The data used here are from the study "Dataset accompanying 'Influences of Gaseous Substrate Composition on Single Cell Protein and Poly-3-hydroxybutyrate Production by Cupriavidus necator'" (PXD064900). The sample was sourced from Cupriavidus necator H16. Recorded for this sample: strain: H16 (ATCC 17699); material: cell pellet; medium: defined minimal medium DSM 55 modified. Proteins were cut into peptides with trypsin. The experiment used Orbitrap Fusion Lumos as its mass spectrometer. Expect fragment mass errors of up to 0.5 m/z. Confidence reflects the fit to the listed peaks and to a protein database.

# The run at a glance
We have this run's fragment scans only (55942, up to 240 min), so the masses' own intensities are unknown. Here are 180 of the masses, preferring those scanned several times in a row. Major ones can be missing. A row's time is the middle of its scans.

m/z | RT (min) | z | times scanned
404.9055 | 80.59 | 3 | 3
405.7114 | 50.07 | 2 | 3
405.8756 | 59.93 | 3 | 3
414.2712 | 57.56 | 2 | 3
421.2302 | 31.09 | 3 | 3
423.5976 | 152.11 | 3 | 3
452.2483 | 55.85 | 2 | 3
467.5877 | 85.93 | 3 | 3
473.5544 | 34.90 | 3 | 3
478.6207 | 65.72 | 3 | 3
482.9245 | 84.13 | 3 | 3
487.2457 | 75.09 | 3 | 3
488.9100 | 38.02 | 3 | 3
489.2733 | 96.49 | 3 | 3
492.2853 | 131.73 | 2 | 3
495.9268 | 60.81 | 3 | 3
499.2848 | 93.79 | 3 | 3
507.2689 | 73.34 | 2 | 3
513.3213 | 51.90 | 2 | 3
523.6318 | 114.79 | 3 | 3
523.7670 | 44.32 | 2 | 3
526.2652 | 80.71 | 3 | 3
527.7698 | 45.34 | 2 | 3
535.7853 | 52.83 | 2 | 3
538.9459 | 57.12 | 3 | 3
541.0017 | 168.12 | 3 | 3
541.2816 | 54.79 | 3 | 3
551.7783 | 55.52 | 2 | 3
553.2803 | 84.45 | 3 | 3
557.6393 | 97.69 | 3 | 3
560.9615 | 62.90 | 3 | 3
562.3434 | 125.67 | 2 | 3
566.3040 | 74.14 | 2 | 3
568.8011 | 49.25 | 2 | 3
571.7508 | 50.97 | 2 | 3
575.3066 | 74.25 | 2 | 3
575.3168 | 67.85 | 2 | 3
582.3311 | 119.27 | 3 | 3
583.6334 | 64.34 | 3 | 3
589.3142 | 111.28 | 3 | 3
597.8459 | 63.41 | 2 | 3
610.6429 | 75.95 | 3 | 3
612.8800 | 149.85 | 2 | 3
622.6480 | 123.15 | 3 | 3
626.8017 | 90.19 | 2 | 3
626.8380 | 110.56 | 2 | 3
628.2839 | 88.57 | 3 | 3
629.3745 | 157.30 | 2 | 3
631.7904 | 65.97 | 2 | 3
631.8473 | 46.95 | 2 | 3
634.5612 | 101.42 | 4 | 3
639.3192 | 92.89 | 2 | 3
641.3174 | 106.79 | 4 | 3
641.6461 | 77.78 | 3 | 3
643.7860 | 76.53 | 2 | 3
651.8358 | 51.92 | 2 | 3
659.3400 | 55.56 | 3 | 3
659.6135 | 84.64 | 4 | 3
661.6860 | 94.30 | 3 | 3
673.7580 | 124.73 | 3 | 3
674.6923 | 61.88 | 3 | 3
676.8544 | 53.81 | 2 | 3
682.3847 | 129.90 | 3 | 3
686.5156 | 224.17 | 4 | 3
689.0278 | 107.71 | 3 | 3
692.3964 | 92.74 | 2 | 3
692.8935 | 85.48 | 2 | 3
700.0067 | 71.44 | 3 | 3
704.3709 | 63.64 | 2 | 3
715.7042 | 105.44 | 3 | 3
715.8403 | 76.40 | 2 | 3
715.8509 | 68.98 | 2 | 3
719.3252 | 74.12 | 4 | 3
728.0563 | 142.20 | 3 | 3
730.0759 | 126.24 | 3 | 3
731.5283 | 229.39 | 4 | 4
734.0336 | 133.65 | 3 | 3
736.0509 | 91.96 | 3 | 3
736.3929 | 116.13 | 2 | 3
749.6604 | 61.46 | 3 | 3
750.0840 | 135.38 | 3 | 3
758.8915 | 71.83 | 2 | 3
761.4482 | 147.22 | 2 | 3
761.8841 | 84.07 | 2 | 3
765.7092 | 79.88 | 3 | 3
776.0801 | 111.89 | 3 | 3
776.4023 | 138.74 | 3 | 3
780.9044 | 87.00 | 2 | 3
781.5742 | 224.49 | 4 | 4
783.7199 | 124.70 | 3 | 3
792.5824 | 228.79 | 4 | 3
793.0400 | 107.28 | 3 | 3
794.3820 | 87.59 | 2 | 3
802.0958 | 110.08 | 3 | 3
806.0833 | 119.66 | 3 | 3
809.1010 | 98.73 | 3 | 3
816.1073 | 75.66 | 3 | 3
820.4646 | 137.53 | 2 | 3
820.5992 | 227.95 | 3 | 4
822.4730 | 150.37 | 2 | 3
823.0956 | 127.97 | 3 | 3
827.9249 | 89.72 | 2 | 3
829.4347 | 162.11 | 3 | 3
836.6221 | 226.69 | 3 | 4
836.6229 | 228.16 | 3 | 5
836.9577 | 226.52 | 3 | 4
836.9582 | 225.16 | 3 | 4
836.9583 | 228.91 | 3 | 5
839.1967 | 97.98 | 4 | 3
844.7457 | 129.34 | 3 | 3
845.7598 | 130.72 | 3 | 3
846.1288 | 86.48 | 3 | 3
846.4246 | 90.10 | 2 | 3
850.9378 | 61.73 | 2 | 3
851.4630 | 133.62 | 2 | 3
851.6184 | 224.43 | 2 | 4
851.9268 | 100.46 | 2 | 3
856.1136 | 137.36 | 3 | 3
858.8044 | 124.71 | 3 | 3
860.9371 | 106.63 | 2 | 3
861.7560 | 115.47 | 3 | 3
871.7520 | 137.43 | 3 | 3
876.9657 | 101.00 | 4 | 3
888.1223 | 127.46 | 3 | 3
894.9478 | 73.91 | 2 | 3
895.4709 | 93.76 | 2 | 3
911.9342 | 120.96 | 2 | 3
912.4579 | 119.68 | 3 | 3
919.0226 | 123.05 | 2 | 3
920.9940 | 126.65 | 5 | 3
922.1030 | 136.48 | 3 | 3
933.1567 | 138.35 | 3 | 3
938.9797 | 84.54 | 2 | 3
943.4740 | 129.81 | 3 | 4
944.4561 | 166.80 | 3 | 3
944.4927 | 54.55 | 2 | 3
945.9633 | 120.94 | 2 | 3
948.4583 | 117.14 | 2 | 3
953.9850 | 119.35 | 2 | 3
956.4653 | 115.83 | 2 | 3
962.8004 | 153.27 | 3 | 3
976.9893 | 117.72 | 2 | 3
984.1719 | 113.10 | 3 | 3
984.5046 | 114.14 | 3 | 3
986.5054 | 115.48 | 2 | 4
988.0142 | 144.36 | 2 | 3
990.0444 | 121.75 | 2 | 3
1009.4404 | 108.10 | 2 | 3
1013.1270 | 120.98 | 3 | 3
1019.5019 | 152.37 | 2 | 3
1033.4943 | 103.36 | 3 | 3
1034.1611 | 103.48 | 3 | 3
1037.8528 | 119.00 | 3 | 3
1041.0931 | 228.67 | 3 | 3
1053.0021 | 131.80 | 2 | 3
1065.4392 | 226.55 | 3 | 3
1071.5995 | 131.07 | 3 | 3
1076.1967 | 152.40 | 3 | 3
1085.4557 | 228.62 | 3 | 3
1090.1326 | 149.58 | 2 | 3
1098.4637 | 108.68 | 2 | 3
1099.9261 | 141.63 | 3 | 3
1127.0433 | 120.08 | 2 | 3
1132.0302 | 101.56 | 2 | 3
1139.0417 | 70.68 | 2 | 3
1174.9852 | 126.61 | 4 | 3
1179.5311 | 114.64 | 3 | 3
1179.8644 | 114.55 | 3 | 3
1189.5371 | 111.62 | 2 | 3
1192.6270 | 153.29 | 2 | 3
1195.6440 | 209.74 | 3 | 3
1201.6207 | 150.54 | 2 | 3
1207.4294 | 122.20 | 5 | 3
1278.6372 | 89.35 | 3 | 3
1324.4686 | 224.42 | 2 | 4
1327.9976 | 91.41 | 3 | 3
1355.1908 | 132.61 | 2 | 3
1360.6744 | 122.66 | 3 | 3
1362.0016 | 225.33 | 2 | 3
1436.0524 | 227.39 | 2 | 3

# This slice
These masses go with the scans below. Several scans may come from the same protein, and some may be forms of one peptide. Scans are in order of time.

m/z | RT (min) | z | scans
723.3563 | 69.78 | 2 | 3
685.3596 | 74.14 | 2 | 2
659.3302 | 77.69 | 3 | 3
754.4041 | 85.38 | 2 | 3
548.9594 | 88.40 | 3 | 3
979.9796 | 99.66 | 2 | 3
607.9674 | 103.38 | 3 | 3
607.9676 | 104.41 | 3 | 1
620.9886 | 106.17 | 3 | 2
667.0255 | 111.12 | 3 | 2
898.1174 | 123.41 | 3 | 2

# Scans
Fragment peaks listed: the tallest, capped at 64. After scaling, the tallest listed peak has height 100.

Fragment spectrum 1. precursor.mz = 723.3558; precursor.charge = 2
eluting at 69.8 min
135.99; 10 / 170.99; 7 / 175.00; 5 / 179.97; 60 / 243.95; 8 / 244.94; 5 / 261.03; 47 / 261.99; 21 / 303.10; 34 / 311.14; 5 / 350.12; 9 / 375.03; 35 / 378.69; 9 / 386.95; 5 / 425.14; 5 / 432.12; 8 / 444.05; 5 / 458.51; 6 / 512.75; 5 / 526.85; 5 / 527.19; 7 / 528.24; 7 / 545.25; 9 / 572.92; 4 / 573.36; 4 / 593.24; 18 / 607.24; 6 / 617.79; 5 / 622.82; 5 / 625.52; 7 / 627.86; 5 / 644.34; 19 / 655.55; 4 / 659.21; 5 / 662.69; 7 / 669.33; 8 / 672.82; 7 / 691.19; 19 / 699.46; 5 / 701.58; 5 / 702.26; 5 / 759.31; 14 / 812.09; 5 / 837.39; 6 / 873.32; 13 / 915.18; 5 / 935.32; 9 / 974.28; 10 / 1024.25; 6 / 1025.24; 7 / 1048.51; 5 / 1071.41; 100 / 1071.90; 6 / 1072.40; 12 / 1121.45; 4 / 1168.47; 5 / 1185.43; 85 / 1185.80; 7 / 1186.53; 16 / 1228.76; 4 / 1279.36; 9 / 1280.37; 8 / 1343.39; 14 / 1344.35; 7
Peaks accounted for:
  175.00 y1 +R
  303.10 y2 +Q
  432.12 y3 +E
  545.25 y4 +L
  644.34 y5 +V
  759.31 y6 +D
  873.32 y7 +N
  974.28 y8 +T
  1071.41 y9 +P
  1185.43 y10 +N
  593.24 y10(2+)
  261.03 b2 +IM(ox)
  375.03 b3 +N
  528.24 y4-NH3
  1168.47 y10-NH3
  669.33 b6-H2O
  444.05 a4
  659.21 a6
Ranking:
  IM(ox)NPTNDVLEQR | 99%

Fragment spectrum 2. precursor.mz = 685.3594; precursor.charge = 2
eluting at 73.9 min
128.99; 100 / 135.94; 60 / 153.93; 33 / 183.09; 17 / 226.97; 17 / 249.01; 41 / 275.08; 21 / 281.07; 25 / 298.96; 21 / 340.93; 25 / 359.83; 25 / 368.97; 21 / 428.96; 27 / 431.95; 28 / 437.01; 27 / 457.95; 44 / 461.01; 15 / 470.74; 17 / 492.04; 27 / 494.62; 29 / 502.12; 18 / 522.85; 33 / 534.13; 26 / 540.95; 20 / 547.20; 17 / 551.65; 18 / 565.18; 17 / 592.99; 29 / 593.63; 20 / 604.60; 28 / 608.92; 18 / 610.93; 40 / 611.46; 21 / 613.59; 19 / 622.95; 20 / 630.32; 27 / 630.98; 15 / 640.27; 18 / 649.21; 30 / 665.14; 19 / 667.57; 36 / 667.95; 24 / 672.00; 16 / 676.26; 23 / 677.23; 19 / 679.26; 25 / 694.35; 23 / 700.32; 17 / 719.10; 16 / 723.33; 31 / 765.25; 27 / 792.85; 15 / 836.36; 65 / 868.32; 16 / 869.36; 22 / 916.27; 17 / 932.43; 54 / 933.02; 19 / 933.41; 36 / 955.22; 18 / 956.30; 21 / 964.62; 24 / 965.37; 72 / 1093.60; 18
Peaks accounted for:
  565.18 y5
  694.35 y6 +E
  765.25 y7 +A
  836.36 y8 +A
  965.37 y9 +E
  1093.60 y10 +K
  534.13 b4
  249.01 a2
  547.20 y5-H2O or y10(2+)
  135.94 Y immonium
Ranking:
  LYKEAAEFAATR | 99%

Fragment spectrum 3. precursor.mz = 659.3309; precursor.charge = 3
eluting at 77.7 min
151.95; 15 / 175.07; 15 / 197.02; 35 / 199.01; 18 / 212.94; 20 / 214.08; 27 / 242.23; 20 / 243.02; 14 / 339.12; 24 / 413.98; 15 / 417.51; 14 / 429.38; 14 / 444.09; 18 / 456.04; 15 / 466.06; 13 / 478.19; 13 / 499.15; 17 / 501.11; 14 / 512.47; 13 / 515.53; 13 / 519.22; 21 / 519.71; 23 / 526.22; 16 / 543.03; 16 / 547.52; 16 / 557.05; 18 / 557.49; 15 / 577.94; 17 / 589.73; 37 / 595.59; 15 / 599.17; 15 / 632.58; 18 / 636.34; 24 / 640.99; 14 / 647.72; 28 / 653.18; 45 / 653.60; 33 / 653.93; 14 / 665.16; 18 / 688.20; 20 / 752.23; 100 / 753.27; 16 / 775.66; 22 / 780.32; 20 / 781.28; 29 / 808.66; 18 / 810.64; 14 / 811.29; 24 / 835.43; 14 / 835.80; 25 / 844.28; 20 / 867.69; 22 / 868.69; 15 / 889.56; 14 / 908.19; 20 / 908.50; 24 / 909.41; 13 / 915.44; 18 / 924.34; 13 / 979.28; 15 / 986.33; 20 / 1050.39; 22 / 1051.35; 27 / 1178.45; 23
Peaks accounted for:
  175.07 y1 +R
  665.16 y5
  752.23 y6 +S
  908.19 y8 +GV
  979.28 y9 +A
  1050.39 y10 +A
  1178.45 y11 +K
  589.73 y11(2+)
  775.66 y14(2+) +EEL
  811.29 y15(2+) +A
  867.69 y16(2+) +N
  924.34 y17(2+) +L
  242.23 b2 +QL
  499.15 b9(2+)
  339.12 b3-NH3
  780.32 b7-H2O
  781.28 b7-NH3
  214.08 a2 or b4(2+)
  653.18 precursor-H2O(3+)
  753.27 y6 isotope
Ranking:
  QLNAEELKAAGVSEDM(ox)VR | 99%

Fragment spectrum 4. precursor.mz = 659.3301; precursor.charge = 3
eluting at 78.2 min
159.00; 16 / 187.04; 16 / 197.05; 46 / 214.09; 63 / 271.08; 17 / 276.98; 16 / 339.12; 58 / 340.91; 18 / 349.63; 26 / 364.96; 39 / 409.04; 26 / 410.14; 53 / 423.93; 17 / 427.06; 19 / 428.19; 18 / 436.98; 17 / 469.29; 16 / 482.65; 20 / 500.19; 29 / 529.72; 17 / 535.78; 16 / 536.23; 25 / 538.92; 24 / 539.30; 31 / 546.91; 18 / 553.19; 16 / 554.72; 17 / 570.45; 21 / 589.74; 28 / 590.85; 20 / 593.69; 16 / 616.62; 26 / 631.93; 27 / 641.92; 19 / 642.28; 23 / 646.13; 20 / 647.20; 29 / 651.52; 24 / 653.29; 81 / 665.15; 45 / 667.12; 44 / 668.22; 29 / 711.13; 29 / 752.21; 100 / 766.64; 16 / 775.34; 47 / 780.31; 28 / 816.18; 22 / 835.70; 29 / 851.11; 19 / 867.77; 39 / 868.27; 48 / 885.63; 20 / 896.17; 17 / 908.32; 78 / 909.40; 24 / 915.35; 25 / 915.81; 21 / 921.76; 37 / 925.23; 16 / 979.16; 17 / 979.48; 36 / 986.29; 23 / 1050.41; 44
Same precursor as scan 3. The peaks in common include scan 3's y5, y6, y8, y10, y11(2+) and y14(2+).
Peaks accounted for:
  536.23 y4
  665.15 y5 +E
  752.21 y6 +S
  908.32 y8 +GV
  1050.41 y10 +AA
  589.74 y11(2+) +K
  646.13 y12(2+) +L
  775.34 y14(2+) +EE
  868.27 y16(2+) +NA
  427.06 b4
  339.12 b3-NH3
  410.14 b4-NH3
  780.31 b7-H2O
  214.09 a2
  647.20 y5-H2O or b13-H2O(2+)
  979.48 y9 or b9-H2O
  653.29 precursor-H2O(3+)
Ranking:
  QLNAEELKAAGVSEDM(ox)VR | 99%

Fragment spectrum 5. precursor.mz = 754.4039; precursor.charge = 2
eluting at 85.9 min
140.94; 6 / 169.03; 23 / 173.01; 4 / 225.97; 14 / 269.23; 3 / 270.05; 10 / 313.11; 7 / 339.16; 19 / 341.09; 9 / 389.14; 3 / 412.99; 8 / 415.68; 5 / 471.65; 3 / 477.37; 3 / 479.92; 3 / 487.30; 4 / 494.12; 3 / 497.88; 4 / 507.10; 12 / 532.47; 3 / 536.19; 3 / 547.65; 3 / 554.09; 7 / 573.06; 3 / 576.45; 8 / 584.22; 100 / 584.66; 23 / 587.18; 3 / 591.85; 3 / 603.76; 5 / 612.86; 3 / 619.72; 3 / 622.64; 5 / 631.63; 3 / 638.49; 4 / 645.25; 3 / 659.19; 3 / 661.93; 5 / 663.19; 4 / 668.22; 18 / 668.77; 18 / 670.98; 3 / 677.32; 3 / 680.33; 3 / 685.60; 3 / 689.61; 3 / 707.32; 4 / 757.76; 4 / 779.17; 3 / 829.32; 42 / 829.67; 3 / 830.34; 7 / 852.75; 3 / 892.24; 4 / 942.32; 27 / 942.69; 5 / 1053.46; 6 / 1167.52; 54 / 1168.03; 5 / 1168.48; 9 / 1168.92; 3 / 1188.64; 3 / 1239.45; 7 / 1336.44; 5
Peaks accounted for:
  389.14 y3 +IEK
  829.32 y7
  942.32 y8 +L
  471.65 y8(2+)
  1167.52 y10 +PQ
  584.22 y10(2+)
  619.72 y11(2+) +A
  668.77 y12(2+) +P
  173.01 b2 +TA
  270.05 b3 +P
  341.09 b4 +A
  1053.46 y9-NH3
  313.11 a4
Ranking:
  TAPAPQLPDEVIEK | 99%

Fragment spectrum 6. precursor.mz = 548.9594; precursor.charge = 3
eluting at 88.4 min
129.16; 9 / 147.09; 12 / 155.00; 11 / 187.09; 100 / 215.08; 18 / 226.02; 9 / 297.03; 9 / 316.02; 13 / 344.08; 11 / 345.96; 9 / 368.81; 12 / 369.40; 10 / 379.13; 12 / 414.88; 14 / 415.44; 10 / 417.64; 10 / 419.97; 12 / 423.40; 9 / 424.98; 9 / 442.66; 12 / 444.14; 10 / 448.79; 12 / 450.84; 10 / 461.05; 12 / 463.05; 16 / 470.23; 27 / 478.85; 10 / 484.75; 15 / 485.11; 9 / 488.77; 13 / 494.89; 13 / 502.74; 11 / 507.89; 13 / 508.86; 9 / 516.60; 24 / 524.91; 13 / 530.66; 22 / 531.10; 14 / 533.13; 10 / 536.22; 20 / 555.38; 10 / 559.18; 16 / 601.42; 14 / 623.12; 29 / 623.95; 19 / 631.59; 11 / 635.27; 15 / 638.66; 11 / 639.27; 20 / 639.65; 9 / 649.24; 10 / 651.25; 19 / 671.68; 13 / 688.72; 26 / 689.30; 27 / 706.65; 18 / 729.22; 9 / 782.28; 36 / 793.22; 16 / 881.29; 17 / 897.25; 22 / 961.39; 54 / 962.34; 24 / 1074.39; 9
Peaks accounted for:
  379.13 y3 +GM(ox)R
  623.12 y5 +DE
  368.81 y6(2+) +I
  793.22 y7 +G
  961.39 y9 +PA
  1074.39 y10 +I
  651.25 y12(2+) +VK
  215.08 b2 +TL
  344.08 b3 +E
  187.09 a2
  316.02 a3
  962.34 y9 isotope
Ranking:
  TLEVKIPAGIDEGM(ox)R | 99%

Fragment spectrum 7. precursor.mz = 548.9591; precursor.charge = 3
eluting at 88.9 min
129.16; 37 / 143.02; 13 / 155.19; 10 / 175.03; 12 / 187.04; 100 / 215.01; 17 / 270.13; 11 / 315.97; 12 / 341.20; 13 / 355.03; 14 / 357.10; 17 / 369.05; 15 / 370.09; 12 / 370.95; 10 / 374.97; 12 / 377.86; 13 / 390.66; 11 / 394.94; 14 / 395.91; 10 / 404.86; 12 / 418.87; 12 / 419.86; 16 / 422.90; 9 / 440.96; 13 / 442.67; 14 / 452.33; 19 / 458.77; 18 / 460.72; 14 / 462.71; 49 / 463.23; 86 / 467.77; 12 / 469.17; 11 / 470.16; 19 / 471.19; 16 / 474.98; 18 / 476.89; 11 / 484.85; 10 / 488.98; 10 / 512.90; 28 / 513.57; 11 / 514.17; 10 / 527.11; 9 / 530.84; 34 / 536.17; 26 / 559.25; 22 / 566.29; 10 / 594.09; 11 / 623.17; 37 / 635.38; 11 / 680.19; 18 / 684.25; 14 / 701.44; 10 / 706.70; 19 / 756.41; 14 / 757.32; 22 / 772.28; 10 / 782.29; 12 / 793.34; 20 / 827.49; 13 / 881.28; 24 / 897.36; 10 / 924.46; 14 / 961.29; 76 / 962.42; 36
Same precursor as scan 6. Shared peaks include scan 6's b2, y5, y7 and y9.
Peaks accounted for:
  175.03 y1 +R
  623.17 y5
  793.34 y7 +GI
  961.29 y9 +PA
  772.28 y14(2+)
  215.01 b2 +TL
  684.25 b6
  187.04 a2
  962.42 y9 isotope
Ranking:
  TLEVKIPAGIDEGM(ox)R | 95%

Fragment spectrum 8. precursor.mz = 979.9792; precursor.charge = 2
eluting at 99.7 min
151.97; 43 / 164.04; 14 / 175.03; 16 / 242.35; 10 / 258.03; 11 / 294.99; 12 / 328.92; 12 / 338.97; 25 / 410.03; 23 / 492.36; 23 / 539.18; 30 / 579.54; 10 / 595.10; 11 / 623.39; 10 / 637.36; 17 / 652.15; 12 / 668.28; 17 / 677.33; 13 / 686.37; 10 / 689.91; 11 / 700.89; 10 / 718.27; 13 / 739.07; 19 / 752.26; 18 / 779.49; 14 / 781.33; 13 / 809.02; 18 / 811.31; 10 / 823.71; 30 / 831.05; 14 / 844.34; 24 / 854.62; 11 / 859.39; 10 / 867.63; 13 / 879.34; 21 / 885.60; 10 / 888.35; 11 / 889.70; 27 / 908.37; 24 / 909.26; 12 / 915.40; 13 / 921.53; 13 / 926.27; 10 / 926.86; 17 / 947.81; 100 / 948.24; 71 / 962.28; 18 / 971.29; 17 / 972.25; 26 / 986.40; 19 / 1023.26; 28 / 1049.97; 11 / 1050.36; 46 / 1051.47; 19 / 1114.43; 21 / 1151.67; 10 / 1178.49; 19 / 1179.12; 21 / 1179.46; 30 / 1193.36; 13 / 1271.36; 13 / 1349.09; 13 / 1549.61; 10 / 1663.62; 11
Against scan 4, this peptide measures about 17.02 Da lighter. Recurring here: scan 4's y6, y8 and y10. Moved by the same mass: scan 4's b4 to 410.03.
Peaks accounted for:
  175.03 y1 +R
  752.26 y6
  908.37 y8 +GV
  1050.36 y10 +AA
  1178.49 y11 +K
  1549.61 y14 +EEL
  338.97 b3 +(pyro)-QLN
  410.03 b4 +A
  539.18 b5 +E
  668.28 b6 +E
  781.33 b7 +L
  1051.47 b10 +KAA
  909.26 y8 isotope
Ranking:
  (pyro)-QLNAEELKAAGVSEDM(ox)VR | 99%

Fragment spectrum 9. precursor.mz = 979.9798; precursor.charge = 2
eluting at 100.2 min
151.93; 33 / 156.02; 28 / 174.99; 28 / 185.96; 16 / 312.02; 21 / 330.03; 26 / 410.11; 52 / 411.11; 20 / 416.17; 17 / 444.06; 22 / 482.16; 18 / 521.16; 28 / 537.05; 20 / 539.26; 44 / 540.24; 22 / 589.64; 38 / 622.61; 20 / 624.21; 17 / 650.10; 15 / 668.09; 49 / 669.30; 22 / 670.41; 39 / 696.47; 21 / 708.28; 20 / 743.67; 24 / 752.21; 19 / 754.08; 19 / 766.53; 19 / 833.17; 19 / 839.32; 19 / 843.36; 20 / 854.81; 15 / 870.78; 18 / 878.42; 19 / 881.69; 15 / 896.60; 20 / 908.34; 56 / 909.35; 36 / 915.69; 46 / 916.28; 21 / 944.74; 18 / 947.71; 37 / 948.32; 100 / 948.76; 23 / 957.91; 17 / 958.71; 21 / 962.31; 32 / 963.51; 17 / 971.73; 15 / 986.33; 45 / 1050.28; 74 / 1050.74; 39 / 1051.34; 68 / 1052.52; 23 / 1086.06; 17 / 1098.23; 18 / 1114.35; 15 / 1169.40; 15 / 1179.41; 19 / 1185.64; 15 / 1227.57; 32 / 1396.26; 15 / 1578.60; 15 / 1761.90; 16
The same precursor as scan 8. The peaks in common include scan 8's b4, b5, b6, y1, y6, y8 and y10.
Peaks accounted for:
  174.99 y1 +R
  752.21 y6
  908.34 y8 +GV
  1050.28 y10 +AA
  589.64 y11(2+) +K
  410.11 b4
  539.26 b5 +E
  668.09 b6 +E
  843.36 b16(2+)
  521.16 b5-H2O
  650.10 b6-H2O
  962.31 b9-H2O or y9-NH3
  411.11 b4 isotope
Ranking:
  (pyro)-QLNAEELKAAGVSEDM(ox)VR | 99%

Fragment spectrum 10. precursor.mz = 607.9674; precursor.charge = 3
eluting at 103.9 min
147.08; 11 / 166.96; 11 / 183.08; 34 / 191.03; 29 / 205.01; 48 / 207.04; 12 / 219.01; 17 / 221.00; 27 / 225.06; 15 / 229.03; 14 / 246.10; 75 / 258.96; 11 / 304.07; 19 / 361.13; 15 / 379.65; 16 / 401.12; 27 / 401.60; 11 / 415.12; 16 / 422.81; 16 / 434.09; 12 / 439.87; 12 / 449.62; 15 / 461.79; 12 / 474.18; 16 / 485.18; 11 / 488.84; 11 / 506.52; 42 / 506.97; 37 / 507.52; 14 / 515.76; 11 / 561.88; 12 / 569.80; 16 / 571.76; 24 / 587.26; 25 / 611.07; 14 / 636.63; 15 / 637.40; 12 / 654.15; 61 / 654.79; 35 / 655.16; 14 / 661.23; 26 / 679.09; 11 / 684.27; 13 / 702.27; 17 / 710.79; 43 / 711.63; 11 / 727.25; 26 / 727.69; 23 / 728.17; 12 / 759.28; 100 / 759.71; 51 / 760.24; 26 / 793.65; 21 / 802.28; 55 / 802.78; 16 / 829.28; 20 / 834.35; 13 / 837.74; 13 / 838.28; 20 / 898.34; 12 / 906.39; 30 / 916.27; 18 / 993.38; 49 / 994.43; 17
Peaks accounted for:
  246.10 y2 +AR
  361.13 y3 +D
  474.18 y4 +I
  587.26 y5 +L
  702.27 y6 +D
  759.28 y7 +G
  906.39 y8 +F
  993.38 y9 +S
  802.28 y15(2+)
  837.74 y16(2+) +A
  219.01 b2 +FA
  661.23 b6
  379.65 b7(2+) +P
  829.28 b8 +A
  415.12 b8(2+)
  916.27 b9 +S
  229.03 y2-NH3
  684.27 y6-H2O
  898.34 b9-H2O
  449.62 b9-H2O(2+)
  191.03 a2
  994.43 y9 isotope
Ranking:
  FADGRNPASFGDLIDAR | 99%

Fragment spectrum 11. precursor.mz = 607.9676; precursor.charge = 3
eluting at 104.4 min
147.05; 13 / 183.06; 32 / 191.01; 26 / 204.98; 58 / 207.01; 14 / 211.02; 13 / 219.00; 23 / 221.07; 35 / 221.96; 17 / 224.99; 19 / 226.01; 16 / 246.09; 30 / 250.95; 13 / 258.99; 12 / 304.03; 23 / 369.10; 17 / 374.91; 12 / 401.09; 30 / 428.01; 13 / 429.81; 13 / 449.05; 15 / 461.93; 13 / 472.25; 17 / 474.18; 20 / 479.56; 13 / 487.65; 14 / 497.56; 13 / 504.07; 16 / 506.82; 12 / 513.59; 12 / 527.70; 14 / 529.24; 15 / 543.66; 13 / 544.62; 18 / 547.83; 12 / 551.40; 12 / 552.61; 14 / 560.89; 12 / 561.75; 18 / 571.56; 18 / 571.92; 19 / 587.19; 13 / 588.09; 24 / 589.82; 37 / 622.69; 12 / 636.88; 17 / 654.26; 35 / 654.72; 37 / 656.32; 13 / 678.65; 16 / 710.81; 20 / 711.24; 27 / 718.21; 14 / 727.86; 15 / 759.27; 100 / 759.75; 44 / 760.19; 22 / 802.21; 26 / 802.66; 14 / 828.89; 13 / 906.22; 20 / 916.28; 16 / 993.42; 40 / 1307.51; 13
Same precursor as scan 10. The peaks in common include that scan's b2, b9, y2, y4, y5, y7, y9 and y15(2+).
Peaks accounted for:
  246.09 y2 +AR
  474.18 y4 +ID
  587.19 y5 +L
  759.27 y7 +GD
  993.42 y9 +SF
  802.21 y15(2+)
  219.00 b2 +FA
  916.28 b9
  560.89 b11(2+) +FG
  191.01 a2
  529.24 b5-H2O or y15-H2O(3+)
Ranking:
  FADGRNPASFGDLIDAR | 99%

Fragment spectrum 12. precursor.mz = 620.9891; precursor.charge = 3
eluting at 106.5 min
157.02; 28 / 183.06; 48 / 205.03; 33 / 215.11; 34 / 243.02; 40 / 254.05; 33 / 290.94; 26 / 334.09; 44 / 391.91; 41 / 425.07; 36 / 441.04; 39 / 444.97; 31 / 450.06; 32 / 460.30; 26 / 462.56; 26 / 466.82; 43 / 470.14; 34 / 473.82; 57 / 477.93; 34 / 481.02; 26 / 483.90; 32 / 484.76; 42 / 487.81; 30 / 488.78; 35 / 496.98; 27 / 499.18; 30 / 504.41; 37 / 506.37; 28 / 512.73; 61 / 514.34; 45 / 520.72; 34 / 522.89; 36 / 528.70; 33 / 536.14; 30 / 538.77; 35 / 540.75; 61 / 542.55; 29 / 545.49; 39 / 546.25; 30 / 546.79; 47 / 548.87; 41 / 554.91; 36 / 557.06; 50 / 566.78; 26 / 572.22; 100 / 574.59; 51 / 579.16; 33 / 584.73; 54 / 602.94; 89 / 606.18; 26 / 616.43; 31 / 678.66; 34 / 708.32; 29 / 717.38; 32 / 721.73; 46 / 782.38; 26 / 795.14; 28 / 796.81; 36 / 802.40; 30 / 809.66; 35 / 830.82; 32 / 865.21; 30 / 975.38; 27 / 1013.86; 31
Peaks accounted for:
  572.22 y5
  782.38 y7 +PI
  484.76 y9(2+) +GE
  721.73 y13(2+)
  830.82 y15(2+) +AF
  540.75 b10(2+)
  157.02 y1-H2O
Ranking:
  LSAFDVIM(ox)GEPIPDKGR | 90%

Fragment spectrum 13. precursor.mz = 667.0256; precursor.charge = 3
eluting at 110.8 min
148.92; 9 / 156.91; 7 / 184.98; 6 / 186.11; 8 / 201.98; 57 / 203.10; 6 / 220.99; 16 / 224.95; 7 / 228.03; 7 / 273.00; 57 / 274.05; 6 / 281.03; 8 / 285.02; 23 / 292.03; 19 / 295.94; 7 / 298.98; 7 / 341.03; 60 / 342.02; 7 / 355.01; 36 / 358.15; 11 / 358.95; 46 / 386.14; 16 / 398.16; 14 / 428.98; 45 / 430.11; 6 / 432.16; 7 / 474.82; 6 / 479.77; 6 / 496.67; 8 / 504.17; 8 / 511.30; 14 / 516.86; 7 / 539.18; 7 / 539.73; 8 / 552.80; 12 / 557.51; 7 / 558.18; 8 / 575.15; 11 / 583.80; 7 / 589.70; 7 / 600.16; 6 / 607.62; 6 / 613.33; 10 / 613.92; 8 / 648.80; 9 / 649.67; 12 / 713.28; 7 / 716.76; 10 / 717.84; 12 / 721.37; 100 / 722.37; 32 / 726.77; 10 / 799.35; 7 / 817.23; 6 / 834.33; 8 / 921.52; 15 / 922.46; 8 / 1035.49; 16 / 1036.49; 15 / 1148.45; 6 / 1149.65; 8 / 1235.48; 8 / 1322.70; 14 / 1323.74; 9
Peaks accounted for:
  341.03 y3 +HGK
  398.16 y4 +G
  511.30 y5 +L
  721.37 y7 +PL
  921.52 y9 +SL
  1035.49 y10 +N
  575.15 y11(2+) +I
  1322.70 y13 +SS
  201.98 b2 +SN
  273.00 b3 +A
  386.14 b4 +L
  539.73 b10(2+)
  186.11 y2-H2O
  716.76 y14-H2O(2+)
  184.98 b2-NH3
  358.15 a4
  722.37 y7 isotope
  922.46 y9 isotope
  1323.74 y13 isotope
Ranking:
  SNALYQSSINSLPLLGHGK | 99%

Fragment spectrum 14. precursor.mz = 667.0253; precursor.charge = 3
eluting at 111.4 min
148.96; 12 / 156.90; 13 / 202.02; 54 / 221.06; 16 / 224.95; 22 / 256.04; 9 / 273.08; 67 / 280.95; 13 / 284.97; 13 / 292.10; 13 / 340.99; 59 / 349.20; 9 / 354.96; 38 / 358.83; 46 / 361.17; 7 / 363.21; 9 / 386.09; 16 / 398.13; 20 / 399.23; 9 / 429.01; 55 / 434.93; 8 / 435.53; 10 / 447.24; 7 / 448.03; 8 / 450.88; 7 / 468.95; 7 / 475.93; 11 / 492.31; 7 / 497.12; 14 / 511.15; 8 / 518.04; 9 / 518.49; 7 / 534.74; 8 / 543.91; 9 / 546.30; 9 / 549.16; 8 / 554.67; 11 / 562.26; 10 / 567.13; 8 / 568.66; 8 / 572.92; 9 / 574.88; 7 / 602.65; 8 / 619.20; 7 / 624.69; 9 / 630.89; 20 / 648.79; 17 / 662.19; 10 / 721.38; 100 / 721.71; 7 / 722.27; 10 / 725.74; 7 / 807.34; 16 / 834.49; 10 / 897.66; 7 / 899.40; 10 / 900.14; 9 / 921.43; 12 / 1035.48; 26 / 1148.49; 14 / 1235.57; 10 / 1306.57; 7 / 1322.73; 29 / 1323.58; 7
The same precursor as scan 13. The peaks in common include that scan's y3, y4, y5, y7, y9, y10, y11(2+) and y13.
Peaks accounted for:
  340.99 y3 +HGK
  398.13 y4 +G
  511.15 y5 +L
  721.38 y7 +PL
  361.17 y7(2+)
  834.49 y8 +L
  921.43 y9 +S
  1035.48 y10 +N
  518.04 y10(2+)
  1148.49 y11 +I
  574.88 y11(2+)
  1235.57 y12 +S
  1322.73 y13 +S
  662.19 y13(2+)
  725.74 y14(2+) +Q
  807.34 y15(2+) +Y
  899.40 y17(2+) +AL
  202.02 b2 +SN
  273.08 b3 +A
  386.09 b4 +L
  549.16 b5 +Y
  630.89 b12-H2O(2+)
  256.04 b3-NH3 or y5(2+)
  1323.58 y13 isotope
Ranking:
  SNALYQSSINSLPLLGHGK | 99%

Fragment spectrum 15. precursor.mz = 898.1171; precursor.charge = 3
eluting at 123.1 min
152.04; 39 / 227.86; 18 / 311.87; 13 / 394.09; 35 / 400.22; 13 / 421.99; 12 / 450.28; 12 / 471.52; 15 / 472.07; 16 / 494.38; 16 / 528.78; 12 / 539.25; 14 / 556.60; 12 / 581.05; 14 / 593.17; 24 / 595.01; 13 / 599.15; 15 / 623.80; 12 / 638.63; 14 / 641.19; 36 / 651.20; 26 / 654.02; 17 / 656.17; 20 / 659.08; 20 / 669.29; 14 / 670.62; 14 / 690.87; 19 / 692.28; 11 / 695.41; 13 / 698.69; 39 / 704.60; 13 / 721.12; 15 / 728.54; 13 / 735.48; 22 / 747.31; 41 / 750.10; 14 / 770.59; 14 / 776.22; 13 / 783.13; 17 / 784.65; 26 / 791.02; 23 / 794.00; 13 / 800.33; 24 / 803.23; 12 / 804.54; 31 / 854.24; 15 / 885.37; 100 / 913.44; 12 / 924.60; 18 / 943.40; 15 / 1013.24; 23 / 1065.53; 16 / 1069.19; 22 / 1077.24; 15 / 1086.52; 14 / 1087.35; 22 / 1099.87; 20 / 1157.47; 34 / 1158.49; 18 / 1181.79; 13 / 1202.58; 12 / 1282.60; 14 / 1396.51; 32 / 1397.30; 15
Peaks accounted for: none
Ranking: no reliable match

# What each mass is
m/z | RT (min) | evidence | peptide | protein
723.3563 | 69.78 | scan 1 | IM(ox)NPTNDVLEQR | metY2
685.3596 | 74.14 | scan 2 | LYKEAAEFAATR | purC
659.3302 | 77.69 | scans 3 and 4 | QLNAEELKAAGVSEDM(ox)VR | metY2
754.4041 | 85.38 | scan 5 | TAPAPQLPDEVIEK | purC
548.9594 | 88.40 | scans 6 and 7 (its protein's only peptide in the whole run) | TLEVKIPAGIDEGM(ox)R | dnaJ (rests on one peptide)
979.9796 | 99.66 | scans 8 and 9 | (pyro)-QLNAEELKAAGVSEDM(ox)VR | metY2
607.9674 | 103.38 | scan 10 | FADGRNPASFGDLIDAR | metY2
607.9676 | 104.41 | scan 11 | FADGRNPASFGDLIDAR | metY2
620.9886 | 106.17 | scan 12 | LSAFDVIM(ox)GEPIPDKGR | purC
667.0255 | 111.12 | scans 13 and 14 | SNALYQSSINSLPLLGHGK | purC
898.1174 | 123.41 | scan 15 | unlabelled | -

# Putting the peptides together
- Scans 1, 3, 4, 8, 9, 10 and 11: 3 peptides of Aminotransferase class I/II-fold pyridoxal phosphate-dependent enzyme (metY2, Q0JZ13). These scans cover residues 55-66, 127-143 and 385-402 of its 424 residues.
- Scans 2, 5, 12, 13 and 14: 4 peptides of Phosphoribosylaminoimidazole-succinocarboxamide synthase (purC, Q0KE53). These scans cover residues 2-20, 40-56, 190-201 and 271-284 of its 302 residues.